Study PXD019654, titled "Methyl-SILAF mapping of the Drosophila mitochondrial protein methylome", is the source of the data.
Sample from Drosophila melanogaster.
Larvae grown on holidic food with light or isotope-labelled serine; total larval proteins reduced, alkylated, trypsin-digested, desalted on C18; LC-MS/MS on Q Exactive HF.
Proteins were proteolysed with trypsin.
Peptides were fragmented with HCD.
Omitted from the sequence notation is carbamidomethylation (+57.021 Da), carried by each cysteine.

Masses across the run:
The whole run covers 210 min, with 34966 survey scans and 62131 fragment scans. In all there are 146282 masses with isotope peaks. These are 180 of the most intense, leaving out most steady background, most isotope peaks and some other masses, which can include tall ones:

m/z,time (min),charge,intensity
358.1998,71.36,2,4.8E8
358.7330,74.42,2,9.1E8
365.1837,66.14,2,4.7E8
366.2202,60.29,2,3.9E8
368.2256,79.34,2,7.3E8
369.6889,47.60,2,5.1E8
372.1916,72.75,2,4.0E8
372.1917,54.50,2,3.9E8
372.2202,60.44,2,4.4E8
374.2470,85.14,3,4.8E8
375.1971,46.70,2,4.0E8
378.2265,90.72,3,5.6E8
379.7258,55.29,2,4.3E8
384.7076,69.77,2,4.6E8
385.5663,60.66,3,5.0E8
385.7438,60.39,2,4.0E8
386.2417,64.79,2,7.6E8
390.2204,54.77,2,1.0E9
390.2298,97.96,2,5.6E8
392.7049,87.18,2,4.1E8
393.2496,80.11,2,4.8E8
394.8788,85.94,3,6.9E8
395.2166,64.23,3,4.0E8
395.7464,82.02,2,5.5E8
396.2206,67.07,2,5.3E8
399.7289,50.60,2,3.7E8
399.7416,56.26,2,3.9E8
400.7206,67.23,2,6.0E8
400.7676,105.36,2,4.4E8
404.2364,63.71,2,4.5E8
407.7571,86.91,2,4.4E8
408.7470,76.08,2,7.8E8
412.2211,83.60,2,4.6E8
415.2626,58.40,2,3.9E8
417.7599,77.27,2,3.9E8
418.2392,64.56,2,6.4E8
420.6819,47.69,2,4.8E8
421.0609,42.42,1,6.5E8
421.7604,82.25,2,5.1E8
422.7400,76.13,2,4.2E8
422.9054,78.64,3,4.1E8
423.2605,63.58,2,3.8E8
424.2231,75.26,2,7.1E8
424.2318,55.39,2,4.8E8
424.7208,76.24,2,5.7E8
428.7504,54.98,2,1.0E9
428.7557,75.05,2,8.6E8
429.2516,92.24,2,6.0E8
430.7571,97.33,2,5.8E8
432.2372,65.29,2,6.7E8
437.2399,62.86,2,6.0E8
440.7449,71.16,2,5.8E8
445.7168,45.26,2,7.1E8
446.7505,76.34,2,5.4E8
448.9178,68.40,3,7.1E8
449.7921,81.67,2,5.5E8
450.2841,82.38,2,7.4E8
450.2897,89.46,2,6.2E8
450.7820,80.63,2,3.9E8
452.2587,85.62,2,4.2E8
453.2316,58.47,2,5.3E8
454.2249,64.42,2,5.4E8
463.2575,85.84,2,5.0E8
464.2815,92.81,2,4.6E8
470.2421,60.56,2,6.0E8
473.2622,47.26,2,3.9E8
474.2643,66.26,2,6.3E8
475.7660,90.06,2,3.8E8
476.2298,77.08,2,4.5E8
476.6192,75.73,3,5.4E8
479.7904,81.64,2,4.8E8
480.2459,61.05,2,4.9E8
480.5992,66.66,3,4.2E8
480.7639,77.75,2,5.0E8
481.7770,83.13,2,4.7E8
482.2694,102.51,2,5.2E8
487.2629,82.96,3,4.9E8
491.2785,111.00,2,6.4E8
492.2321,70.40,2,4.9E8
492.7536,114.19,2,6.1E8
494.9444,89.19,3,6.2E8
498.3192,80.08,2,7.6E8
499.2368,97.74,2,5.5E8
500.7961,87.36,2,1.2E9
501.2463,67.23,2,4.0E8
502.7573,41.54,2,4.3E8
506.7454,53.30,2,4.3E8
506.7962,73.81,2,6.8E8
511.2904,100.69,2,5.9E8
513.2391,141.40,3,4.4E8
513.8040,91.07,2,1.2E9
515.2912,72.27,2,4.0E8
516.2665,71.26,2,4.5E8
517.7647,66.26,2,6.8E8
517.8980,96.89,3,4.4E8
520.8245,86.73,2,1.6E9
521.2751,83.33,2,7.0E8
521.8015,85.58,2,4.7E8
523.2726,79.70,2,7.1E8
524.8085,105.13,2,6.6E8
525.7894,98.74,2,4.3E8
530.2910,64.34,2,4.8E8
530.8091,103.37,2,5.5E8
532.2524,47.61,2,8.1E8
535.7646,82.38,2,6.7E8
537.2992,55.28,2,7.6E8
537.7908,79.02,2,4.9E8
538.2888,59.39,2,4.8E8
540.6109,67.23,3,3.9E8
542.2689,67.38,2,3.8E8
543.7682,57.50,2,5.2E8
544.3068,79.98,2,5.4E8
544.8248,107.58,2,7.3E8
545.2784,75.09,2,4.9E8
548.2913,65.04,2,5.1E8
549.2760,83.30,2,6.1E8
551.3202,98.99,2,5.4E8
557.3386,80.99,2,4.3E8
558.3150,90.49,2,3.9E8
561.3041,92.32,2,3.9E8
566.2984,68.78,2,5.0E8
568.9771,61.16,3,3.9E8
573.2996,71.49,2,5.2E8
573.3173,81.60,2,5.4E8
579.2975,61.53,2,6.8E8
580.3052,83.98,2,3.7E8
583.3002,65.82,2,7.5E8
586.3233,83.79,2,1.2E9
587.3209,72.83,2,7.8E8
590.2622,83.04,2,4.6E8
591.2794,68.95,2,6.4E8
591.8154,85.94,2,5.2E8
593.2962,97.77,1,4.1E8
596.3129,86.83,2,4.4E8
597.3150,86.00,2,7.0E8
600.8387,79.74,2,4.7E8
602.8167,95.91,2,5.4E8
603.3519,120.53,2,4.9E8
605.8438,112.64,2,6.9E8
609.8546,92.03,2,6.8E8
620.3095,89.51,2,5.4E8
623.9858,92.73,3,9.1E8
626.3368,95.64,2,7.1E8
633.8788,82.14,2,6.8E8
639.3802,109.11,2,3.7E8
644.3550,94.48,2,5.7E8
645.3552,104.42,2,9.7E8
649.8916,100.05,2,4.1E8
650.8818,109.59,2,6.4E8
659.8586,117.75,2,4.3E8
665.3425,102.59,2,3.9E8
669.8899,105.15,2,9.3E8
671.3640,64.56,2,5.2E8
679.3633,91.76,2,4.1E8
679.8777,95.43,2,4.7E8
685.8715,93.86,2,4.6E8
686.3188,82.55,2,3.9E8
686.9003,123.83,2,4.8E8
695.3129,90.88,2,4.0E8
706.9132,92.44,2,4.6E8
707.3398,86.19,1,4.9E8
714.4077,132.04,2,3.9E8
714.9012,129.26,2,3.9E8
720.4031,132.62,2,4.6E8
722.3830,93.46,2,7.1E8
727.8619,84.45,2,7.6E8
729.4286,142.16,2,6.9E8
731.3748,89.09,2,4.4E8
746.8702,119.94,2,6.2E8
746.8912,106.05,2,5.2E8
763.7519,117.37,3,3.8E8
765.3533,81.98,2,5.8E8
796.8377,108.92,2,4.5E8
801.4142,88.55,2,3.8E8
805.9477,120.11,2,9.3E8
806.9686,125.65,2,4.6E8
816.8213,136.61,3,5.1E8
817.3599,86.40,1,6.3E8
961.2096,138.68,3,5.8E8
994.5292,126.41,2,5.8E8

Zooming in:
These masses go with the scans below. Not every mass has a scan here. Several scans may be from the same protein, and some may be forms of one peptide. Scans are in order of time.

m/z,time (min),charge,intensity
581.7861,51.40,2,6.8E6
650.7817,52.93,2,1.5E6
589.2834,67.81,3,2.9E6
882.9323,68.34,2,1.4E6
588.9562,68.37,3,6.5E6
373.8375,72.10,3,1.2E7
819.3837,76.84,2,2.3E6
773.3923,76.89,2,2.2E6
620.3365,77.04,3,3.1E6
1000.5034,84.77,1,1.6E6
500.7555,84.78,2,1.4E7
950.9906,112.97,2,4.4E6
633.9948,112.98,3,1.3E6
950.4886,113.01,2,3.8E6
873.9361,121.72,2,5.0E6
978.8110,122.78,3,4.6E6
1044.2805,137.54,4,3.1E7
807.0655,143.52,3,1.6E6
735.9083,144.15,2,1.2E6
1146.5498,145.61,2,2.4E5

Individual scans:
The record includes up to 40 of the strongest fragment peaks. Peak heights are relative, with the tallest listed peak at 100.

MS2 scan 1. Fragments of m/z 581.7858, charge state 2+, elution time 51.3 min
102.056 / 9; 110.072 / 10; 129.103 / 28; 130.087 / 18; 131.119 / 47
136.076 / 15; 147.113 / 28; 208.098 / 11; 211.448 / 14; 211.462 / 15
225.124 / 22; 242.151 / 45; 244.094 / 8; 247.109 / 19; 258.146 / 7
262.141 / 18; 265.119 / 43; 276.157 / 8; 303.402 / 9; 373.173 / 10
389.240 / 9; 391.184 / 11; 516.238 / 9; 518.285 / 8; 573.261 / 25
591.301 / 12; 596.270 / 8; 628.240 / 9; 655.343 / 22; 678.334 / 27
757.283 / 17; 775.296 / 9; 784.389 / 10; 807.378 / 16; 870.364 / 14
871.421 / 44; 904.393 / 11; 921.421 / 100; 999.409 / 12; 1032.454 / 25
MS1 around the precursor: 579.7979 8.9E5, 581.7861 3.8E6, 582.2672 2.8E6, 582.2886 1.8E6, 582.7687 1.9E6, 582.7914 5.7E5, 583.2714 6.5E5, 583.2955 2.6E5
Assigned peaks: 102.056 (imm. E), 129.103 (y1-H2O), 130.087 (y1-NH3), 147.113 (y1), 225.124 (b2-NH3), 242.151 (b2), 244.094 (NE internal), 262.141 (y2), 373.173 (y3-H2O), 391.184 (y3), 516.238 (y9-H2O++), 591.301 (y5), 678.334 (y6), 807.378 (y7), 904.393 (y8-NH3), 921.421 (y8), 1032.454 (y9-NH3)
ID: LQNESSLEDK 99%
Protein: FI16717p1 (CG4957-RA, H0RNF4)
Likely co-fragmented peptide: EYSEHELEK, charge 2, m/z 582.27; its peaks: 276.157 (y2), 389.240 (y3), 518.285 (y4), 655.343 (y5), 775.296 (b6), 784.389 (y6), 871.421 (y7)

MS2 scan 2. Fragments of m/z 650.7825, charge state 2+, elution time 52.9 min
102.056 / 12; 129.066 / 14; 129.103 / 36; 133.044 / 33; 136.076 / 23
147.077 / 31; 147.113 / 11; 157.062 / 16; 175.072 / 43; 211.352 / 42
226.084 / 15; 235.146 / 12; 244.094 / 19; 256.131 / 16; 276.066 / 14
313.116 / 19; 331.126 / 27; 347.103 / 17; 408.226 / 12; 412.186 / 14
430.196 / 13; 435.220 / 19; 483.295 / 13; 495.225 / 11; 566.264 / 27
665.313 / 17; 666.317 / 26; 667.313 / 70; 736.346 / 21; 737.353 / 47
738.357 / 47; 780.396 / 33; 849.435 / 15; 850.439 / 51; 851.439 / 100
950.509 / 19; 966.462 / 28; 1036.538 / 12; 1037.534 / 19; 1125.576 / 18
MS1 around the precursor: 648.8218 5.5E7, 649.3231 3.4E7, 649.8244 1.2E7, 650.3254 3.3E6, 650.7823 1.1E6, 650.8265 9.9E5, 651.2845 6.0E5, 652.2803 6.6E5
Assigned peaks: 129.103 (y1-H2O), 133.044 (imm. C(cam)), 147.077 (a2), 147.113 (y1), 157.062 (b2-H2O), 175.072 (b2), 347.103 (CDA internal), 495.225 (y4), 566.264 (y5), 667.313 (y6), 780.396 (y7), 851.439 (y8), 966.462 (y9)
ID: SSCDALTACSTK 99%
Protein: RE12410p (Dmel\CG10911, Q7JW48)

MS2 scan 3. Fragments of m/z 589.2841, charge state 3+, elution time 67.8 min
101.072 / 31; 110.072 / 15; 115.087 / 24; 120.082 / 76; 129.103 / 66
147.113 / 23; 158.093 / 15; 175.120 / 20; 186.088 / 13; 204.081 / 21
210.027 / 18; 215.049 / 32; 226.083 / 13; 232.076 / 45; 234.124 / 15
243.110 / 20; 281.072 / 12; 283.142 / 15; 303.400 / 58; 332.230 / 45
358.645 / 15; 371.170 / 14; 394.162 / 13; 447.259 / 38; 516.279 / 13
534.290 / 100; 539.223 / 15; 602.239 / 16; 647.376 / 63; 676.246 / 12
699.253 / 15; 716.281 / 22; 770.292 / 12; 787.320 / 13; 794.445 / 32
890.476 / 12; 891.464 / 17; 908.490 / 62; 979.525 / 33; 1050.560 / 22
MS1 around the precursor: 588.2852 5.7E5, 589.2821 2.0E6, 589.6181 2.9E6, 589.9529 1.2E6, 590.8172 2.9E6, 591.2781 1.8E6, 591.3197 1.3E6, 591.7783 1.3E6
Assigned peaks: 101.072 (imm. Q), 120.082 (imm. F), 129.103 (y1-H2O), 147.113 (y1), 158.093 (NA-CO internal), 186.088 (NA internal), 204.081 (a2), 232.076 (b2), 243.110 (QN internal), 332.230 (y3), 371.170 (QNQ internal), 447.259 (y4), 516.279 (y5-H2O), 534.290 (y5), 602.239 (b5), 647.376 (y6), 699.253 (b6-NH3), 716.281 (b6), 770.292 (b7-NH3), 787.320 (b7), 794.445 (y7), 890.476 (y8-H2O), 891.464 (y8-NH3), 908.490 (y8), 979.525 (y9), 1050.560 (y10)
ID: ACQNQNAANFLSN(deam)GKK 80%; else something unlisted 20%
Protein: oxaloacetate tautomerase (Q1EC44), if the peptide is right

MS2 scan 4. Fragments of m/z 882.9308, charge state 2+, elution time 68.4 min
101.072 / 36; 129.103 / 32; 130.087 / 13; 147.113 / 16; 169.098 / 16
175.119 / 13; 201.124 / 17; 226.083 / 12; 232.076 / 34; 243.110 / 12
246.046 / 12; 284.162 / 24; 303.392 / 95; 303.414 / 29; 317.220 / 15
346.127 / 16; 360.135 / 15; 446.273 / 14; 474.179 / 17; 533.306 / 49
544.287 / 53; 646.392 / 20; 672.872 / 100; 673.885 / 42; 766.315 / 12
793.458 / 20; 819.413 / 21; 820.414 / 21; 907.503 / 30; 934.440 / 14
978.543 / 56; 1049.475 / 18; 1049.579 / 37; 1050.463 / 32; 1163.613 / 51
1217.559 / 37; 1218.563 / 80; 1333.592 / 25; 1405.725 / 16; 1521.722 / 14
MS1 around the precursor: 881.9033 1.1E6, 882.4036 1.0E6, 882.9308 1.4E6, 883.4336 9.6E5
Assigned peaks: 101.072 (imm. Q), 129.103 (y1-H2O), 130.087 (y1-NH3), 147.113 (y1), 232.076 (b2), 360.135 (b3), 446.273 (y4), 474.179 (b4), 533.306 (y5), 646.392 (y6), 793.458 (y7), 907.503 (y8), 978.543 (y9), 1049.579 (y10), 1163.613 (y11), 1405.725 (y13)
ID: ACQNQNAANFLSNGKK 99%
Protein: oxaloacetate tautomerase (Q1EC44)

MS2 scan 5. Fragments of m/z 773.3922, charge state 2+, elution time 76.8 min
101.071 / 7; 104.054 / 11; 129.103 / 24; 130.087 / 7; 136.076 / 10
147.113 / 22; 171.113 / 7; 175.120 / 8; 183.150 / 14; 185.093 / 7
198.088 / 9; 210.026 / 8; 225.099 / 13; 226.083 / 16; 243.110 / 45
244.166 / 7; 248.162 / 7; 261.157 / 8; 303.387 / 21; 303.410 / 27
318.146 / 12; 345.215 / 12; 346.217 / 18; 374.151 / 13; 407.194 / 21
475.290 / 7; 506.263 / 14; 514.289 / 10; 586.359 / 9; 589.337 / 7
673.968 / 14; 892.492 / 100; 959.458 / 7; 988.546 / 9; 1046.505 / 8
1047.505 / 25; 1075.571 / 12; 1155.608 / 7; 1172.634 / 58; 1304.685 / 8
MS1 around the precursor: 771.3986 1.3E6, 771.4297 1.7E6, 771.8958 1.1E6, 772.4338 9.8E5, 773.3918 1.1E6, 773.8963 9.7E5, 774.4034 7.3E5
Assigned peaks: 101.071 (a1), 104.054 (imm. M), 129.103 (y1-H2O), 130.087 (y1-NH3), 147.113 (y1), 225.099 (b2-H2O), 226.083 (b2-NH3), 243.110 (b2), 261.157 (y2), 374.151 (b3), 475.290 (y4), 589.337 (y5), 988.546 (y9), 1075.571 (y10), 1155.608 (y11-NH3), 1172.634 (y11)
ID: QNMPSGTIQNTLNK 99%
Protein: FI16717p1 (CG4957-RA, H0RNF4)

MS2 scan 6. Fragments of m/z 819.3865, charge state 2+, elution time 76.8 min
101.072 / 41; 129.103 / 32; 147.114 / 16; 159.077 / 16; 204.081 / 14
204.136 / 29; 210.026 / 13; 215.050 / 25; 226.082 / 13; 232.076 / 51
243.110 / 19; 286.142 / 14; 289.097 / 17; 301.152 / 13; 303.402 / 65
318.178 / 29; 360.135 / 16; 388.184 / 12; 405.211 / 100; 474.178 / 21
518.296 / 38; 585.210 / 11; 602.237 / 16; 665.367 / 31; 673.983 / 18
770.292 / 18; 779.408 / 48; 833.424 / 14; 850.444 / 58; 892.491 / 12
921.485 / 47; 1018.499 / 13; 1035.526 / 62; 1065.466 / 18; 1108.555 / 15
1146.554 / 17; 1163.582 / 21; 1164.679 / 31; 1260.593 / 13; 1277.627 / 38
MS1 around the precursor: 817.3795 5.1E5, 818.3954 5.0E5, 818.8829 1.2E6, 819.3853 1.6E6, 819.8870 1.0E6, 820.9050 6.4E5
Assigned peaks: 101.072 (imm. Q), 129.103 (y1-H2O), 147.114 (y1), 204.081 (a2), 204.136 (y2), 232.076 (b2), 243.110 (QN internal), 289.097 (CQ internal), 301.152 (y3-NH3), 318.178 (y3), 360.135 (b3), 388.184 (y4-NH3), 405.211 (y4), 474.178 (b4), 518.296 (y5), 585.210 (b5-NH3), 602.237 (b5), 665.367 (y6), 770.292 (b7-NH3), 779.408 (y7), 833.424 (y8-NH3), 850.444 (y8), 921.485 (y9), 1018.499 (y10-NH3), 1035.526 (y10), 1146.554 (y11-NH3), 1163.582 (y11), 1260.593 (y12-NH3), 1277.627 (y12)
ID: ACQNQNAANFLSNGK as its M+1 isotope 99%
Protein: oxaloacetate tautomerase (Q1EC44)

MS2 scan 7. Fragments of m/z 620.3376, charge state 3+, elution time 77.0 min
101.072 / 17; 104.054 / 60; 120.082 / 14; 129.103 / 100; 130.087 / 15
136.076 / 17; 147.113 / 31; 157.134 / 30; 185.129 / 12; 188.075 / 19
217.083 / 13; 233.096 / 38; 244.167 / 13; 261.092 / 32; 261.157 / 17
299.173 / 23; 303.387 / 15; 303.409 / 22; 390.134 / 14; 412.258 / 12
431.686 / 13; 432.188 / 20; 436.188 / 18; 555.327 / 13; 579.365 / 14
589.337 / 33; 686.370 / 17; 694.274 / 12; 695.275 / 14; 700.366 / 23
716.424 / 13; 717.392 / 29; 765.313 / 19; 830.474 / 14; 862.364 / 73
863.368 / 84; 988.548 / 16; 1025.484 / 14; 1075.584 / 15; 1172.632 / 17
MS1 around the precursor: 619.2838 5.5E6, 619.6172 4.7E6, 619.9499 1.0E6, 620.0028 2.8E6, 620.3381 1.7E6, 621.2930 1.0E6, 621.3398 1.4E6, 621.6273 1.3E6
Assigned peaks: 101.072 (imm. Q), 104.054 (imm. M), 129.103 (y1-H2O), 130.087 (y1-NH3), 147.113 (y1), 157.134 (a2), 185.129 (b2), 261.157 (y2), 555.327 (b5), 589.337 (y5), 686.370 (b6), 700.366 (y6-NH3), 717.392 (y6), 830.474 (y7), 988.548 (y9), 1075.584 (y10), 1172.632 (y11)
ID: ALKQNMPSGTIQNTLNK as its M+1 isotope 99%
Protein: FI16717p1 (CG4957-RA, H0RNF4)

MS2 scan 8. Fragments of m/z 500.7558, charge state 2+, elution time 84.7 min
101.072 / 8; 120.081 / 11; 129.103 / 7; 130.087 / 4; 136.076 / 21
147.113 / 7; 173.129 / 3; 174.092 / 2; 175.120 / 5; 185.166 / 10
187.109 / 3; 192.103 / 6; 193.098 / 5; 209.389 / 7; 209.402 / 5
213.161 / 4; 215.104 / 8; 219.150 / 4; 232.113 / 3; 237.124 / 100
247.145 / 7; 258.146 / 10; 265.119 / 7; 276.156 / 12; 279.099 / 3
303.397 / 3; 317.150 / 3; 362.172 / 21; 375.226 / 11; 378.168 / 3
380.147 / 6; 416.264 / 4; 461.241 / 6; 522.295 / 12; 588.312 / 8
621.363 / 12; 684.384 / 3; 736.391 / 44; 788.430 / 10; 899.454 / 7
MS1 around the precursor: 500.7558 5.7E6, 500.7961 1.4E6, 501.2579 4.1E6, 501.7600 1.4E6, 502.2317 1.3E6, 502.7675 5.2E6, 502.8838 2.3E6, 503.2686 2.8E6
Assigned peaks: 120.081 (imm. F), 129.103 (y1-H2O), 130.087 (y1-NH3), 136.076 (imm. Y), 147.113 (y1), 187.109 (DV-CO internal), 215.104 (DV internal), 219.150 (VF-CO internal), 237.124 (a2), 247.145 (VF internal), 258.146 (y2-H2O), 265.119 (b2), 276.156 (y2), 279.099 (YD internal), 362.172 (DVF internal), 375.226 (y3), 378.168 (YDV internal), 380.147 (b3), 461.241 (DVFV internal), 522.295 (y4), 621.363 (y5), 736.391 (y6), 899.454 (y7)
ID: TYDVFVEK 99%
Protein: FI16717p1 (CG4957-RA, H0RNF4)

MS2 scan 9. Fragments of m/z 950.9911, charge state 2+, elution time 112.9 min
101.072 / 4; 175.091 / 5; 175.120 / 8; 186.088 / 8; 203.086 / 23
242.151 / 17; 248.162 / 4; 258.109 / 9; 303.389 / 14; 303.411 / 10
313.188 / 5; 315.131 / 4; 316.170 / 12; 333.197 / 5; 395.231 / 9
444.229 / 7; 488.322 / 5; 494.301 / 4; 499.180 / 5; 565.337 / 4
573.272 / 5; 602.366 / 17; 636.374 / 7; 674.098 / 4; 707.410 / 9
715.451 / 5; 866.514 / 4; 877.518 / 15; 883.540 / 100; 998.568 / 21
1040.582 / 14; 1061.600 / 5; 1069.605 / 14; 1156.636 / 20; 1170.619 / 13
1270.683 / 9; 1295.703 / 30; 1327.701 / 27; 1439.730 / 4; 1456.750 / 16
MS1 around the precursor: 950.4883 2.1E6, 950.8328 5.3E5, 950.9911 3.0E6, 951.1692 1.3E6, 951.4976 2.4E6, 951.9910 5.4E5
Assigned peaks: 101.072 (imm. Q), 175.091 (a2), 175.120 (y1), 203.086 (b2), 242.151 (IQ internal), 258.109 (QE internal), 313.188 (AIQ internal), 315.131 (QEG internal), 316.170 (b3), 444.229 (b4), 488.322 (y4), 573.272 (b5), 602.366 (y5), 715.451 (y6), 866.514 (y8-NH3), 883.540 (y8), 998.568 (y9), 1069.605 (y10), 1156.636 (y11), 1270.683 (y12), 1327.701 (y13), 1439.730 (y14-NH3), 1456.750 (y14)
ID: MAIQEGNSADPAINSLLR as its M+1 isotope 99%
Protein: FI16717p1 (CG4957-RA, H0RNF4)

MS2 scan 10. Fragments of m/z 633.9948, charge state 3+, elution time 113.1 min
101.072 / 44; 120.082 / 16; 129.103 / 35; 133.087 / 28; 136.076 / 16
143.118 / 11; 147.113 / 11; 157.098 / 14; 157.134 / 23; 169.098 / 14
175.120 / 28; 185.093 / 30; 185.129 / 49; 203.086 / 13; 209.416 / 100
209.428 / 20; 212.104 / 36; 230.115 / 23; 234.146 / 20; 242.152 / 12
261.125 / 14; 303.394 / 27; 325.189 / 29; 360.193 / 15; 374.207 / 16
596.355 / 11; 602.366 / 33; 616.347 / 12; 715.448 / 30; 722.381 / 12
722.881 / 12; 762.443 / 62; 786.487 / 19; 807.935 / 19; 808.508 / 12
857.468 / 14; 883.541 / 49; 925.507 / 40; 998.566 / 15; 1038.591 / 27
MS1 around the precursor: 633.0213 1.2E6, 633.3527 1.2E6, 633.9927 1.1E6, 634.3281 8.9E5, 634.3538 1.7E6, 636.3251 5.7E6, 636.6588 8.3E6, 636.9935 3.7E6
Assigned peaks: 101.072 (imm. Q), 175.120 (y1), 203.086 (b2), 602.366 (y5), 715.448 (y6), 786.487 (y7), 883.541 (y8), 998.566 (y9)
ID: MAIQEGNSADPAINSLLR 90%
Protein: FI16717p1 (CG4957-RA, H0RNF4)

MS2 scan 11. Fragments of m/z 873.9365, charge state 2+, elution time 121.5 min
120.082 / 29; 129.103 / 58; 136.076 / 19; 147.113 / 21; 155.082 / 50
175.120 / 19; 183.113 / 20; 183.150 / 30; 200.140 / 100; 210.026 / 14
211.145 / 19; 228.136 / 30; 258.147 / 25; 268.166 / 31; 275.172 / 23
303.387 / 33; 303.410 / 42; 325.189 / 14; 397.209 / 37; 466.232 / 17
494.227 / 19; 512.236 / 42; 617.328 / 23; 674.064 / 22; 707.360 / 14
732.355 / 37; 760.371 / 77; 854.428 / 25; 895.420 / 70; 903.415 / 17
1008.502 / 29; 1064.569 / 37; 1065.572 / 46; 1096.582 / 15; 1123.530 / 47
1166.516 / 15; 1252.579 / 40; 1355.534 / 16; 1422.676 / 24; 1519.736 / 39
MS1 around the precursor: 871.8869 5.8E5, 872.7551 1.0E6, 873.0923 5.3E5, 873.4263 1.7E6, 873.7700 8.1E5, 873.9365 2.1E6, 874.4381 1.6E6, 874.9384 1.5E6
Assigned peaks: 129.103 (y1-H2O), 136.076 (imm. Y), 147.113 (y1), 155.082 (PG internal), 183.150 (LP-CO internal), 200.140 (a2), 211.145 (LP internal), 228.136 (b2), 258.147 (y2-NH3), 268.166 (LPG internal), 275.172 (y2), 325.189 (b3), 397.209 (PGLE internal), 512.236 (PGLED internal), 617.328 (y5), 732.355 (y6), 760.371 (y13++), 895.420 (y7), 1008.502 (y8), 1123.530 (y9), 1252.579 (y10), 1422.676 (y12), 1519.736 (y13)
ID: NLPGLEDIYDNVEQK 99%
Protein: FI16717p1 (CG4957-RA, H0RNF4)

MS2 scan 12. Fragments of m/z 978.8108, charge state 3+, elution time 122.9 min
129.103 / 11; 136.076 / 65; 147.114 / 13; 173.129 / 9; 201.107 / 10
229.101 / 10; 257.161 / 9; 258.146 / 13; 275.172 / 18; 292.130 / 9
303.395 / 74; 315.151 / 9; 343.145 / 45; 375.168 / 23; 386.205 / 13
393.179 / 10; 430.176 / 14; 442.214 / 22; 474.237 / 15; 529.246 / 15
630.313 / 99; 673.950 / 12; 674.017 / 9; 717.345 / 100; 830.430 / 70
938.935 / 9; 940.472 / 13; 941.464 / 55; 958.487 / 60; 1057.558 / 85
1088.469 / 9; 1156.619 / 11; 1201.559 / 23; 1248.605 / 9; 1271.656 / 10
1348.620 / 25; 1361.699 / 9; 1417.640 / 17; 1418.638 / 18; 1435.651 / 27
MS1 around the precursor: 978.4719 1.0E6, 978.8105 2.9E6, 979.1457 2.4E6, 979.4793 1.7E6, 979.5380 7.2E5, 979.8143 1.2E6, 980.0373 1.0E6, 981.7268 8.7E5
Assigned peaks: 129.103 (y1-H2O), 136.076 (imm. Y), 147.114 (y1), 201.107 (PM-CO internal), 229.101 (PM internal), 257.161 (y2-H2O), 258.146 (y2-NH3), 275.172 (y2), 292.130 (b3), 343.145 (PMN internal), 375.168 (b4-H2O), 386.205 (y3-H2O), 393.179 (b4), 430.176 (SPMN internal), 442.214 (PMNV internal), 474.237 (b5-H2O), 630.313 (y5), 717.345 (y6), 830.430 (y7), 938.935 (b17++), 940.472 (y8-H2O), 941.464 (y8-NH3), 958.487 (y8), 1057.558 (y9), 1088.469 (b10), 1156.619 (y10), 1201.559 (b11), 1348.620 (b12), 1417.640 (b13-H2O), 1418.638 (b13-NH3), 1435.651 (b13)
ID: AGYTVENSEHIFSPMNVVQLSPEEQK as its M+1 isotope 95%
Protein: FI16717p1 (CG4957-RA, H0RNF4)

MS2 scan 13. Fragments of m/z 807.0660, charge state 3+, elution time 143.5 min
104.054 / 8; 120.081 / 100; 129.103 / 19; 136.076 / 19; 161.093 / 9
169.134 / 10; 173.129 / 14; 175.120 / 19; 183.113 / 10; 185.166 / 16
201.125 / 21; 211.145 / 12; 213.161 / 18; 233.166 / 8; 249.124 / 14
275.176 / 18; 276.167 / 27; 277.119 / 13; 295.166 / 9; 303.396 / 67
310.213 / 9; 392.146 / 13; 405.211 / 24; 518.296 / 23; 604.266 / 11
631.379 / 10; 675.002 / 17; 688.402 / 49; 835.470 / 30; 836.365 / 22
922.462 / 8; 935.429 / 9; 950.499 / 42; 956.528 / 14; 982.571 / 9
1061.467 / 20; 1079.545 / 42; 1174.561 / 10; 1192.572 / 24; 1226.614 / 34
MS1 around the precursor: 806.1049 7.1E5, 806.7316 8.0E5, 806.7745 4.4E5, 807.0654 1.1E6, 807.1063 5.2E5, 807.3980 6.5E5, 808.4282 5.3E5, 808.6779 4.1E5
Assigned peaks: 104.054 (imm. M), 120.081 (imm. F), 173.129 (SL-CO internal), 175.120 (y1), 183.113 (b2-NH3), 201.125 (SL internal), 249.124 (EF-CO internal), 276.167 (y2), 277.119 (EF internal), 392.146 (FED internal), 405.211 (y3), 518.296 (y4), 631.379 (y5), 688.402 (y6), 835.470 (y7), 836.365 (b8), 935.429 (b9), 950.499 (y8), 1061.467 (b11-H2O), 1079.545 (y9), 1174.561 (b12-H2O), 1192.572 (b12), 1226.614 (y10)
ID: KAGGEFMDVGSLFEDFGLIETR as its M+1 isotope 99%
Protein: FI16717p1 (CG4957-RA, H0RNF4)

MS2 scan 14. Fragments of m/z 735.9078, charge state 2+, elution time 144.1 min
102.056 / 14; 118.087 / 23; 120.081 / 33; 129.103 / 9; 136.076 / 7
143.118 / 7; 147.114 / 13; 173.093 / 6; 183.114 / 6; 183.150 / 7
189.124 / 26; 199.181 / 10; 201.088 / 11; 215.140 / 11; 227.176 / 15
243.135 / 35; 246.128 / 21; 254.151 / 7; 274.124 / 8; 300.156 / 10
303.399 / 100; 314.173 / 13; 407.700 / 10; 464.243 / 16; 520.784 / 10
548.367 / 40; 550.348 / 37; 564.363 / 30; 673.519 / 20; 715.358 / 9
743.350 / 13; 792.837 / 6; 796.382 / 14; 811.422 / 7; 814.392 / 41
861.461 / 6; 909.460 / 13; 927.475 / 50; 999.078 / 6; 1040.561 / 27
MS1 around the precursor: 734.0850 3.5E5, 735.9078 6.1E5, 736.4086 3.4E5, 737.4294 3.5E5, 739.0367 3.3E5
Assigned peaks: -
ID: no peptide assigned

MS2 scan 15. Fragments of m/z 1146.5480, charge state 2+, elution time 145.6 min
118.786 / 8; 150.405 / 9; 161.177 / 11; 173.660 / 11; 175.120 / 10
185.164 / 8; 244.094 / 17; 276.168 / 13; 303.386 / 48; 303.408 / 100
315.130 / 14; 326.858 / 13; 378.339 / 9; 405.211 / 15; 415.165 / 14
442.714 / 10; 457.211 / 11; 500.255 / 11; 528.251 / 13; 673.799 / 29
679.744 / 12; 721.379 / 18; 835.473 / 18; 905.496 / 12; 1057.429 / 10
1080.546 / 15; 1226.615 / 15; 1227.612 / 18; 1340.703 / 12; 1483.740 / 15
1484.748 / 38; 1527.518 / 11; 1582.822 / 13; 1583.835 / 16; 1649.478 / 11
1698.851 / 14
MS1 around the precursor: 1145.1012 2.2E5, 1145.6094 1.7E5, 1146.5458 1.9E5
Assigned peaks: 175.120 (y1), 276.168 (y2), 315.130 (b4), 405.211 (y3), 835.473 (y7), 1226.615 (y10), 1227.612 (y10 isotope), 1483.740 (y13), 1484.748 (y13 isotope), 1582.822 (y14), 1583.835 (y14 isotope)
ID: AGGEFMDVGSLFEDFGLIETR as its M+2 isotope 90%
Protein: FI16717p1 (CG4957-RA, H0RNF4)

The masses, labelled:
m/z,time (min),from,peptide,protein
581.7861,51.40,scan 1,LQNESSLEDK,FI16717p1 (H0RNF4)
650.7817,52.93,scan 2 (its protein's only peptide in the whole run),SSCDALTACSTK,RE12410p (Q7JW48) (rests on one peptide)
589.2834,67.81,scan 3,ACQNQNAANFLSN(deam)GKK (uncertain),"oxaloacetate tautomerase (Q1EC44), if the peptide is right"
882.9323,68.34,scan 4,ACQNQNAANFLSNGKK,oxaloacetate tautomerase (Q1EC44)
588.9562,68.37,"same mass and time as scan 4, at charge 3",ACQNQNAANFLSNGKK,oxaloacetate tautomerase (Q1EC44)
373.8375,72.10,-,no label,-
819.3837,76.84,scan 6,ACQNQNAANFLSNGK as its M+1 isotope,oxaloacetate tautomerase (Q1EC44)
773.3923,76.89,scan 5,QNMPSGTIQNTLNK,FI16717p1 (H0RNF4)
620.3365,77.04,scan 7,ALKQNMPSGTIQNTLNK as its M+1 isotope,FI16717p1 (H0RNF4)
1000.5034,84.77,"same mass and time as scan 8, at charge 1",TYDVFVEK,FI16717p1 (H0RNF4)
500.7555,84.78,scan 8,TYDVFVEK,FI16717p1 (H0RNF4)
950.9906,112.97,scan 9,MAIQEGNSADPAINSLLR as its M+1 isotope,FI16717p1 (H0RNF4)
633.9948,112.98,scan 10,MAIQEGNSADPAINSLLR,FI16717p1 (H0RNF4)
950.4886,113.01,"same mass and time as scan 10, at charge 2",MAIQEGNSADPAINSLLR,FI16717p1 (H0RNF4)
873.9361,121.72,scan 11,NLPGLEDIYDNVEQK,FI16717p1 (H0RNF4)
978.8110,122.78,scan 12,AGYTVENSEHIFSPMNVVQLSPEEQK as its M+1 isotope,FI16717p1 (H0RNF4)
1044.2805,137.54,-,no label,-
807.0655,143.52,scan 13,KAGGEFMDVGSLFEDFGLIETR as its M+1 isotope,FI16717p1 (H0RNF4)
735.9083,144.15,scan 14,no label,-
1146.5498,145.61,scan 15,AGGEFMDVGSLFEDFGLIETR as its M+2 isotope,FI16717p1 (H0RNF4)

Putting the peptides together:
- Scans 1, 5, 7, 8, 9, 10, 11, 12, 13 and 15: 9 peptides of FI16717p1 (CG4957-RA, H0RNF4). These scans cover residues 56-73, 79-95, 140-161, 167-176, 218-251 and 254-268 of its 268 residues.
- Scans 4 and 6: 2 peptides of oxaloacetate tautomerase (Q1EC44). These scans cover residues 18-33 of its 236 residues. Scan 3 may belong here too.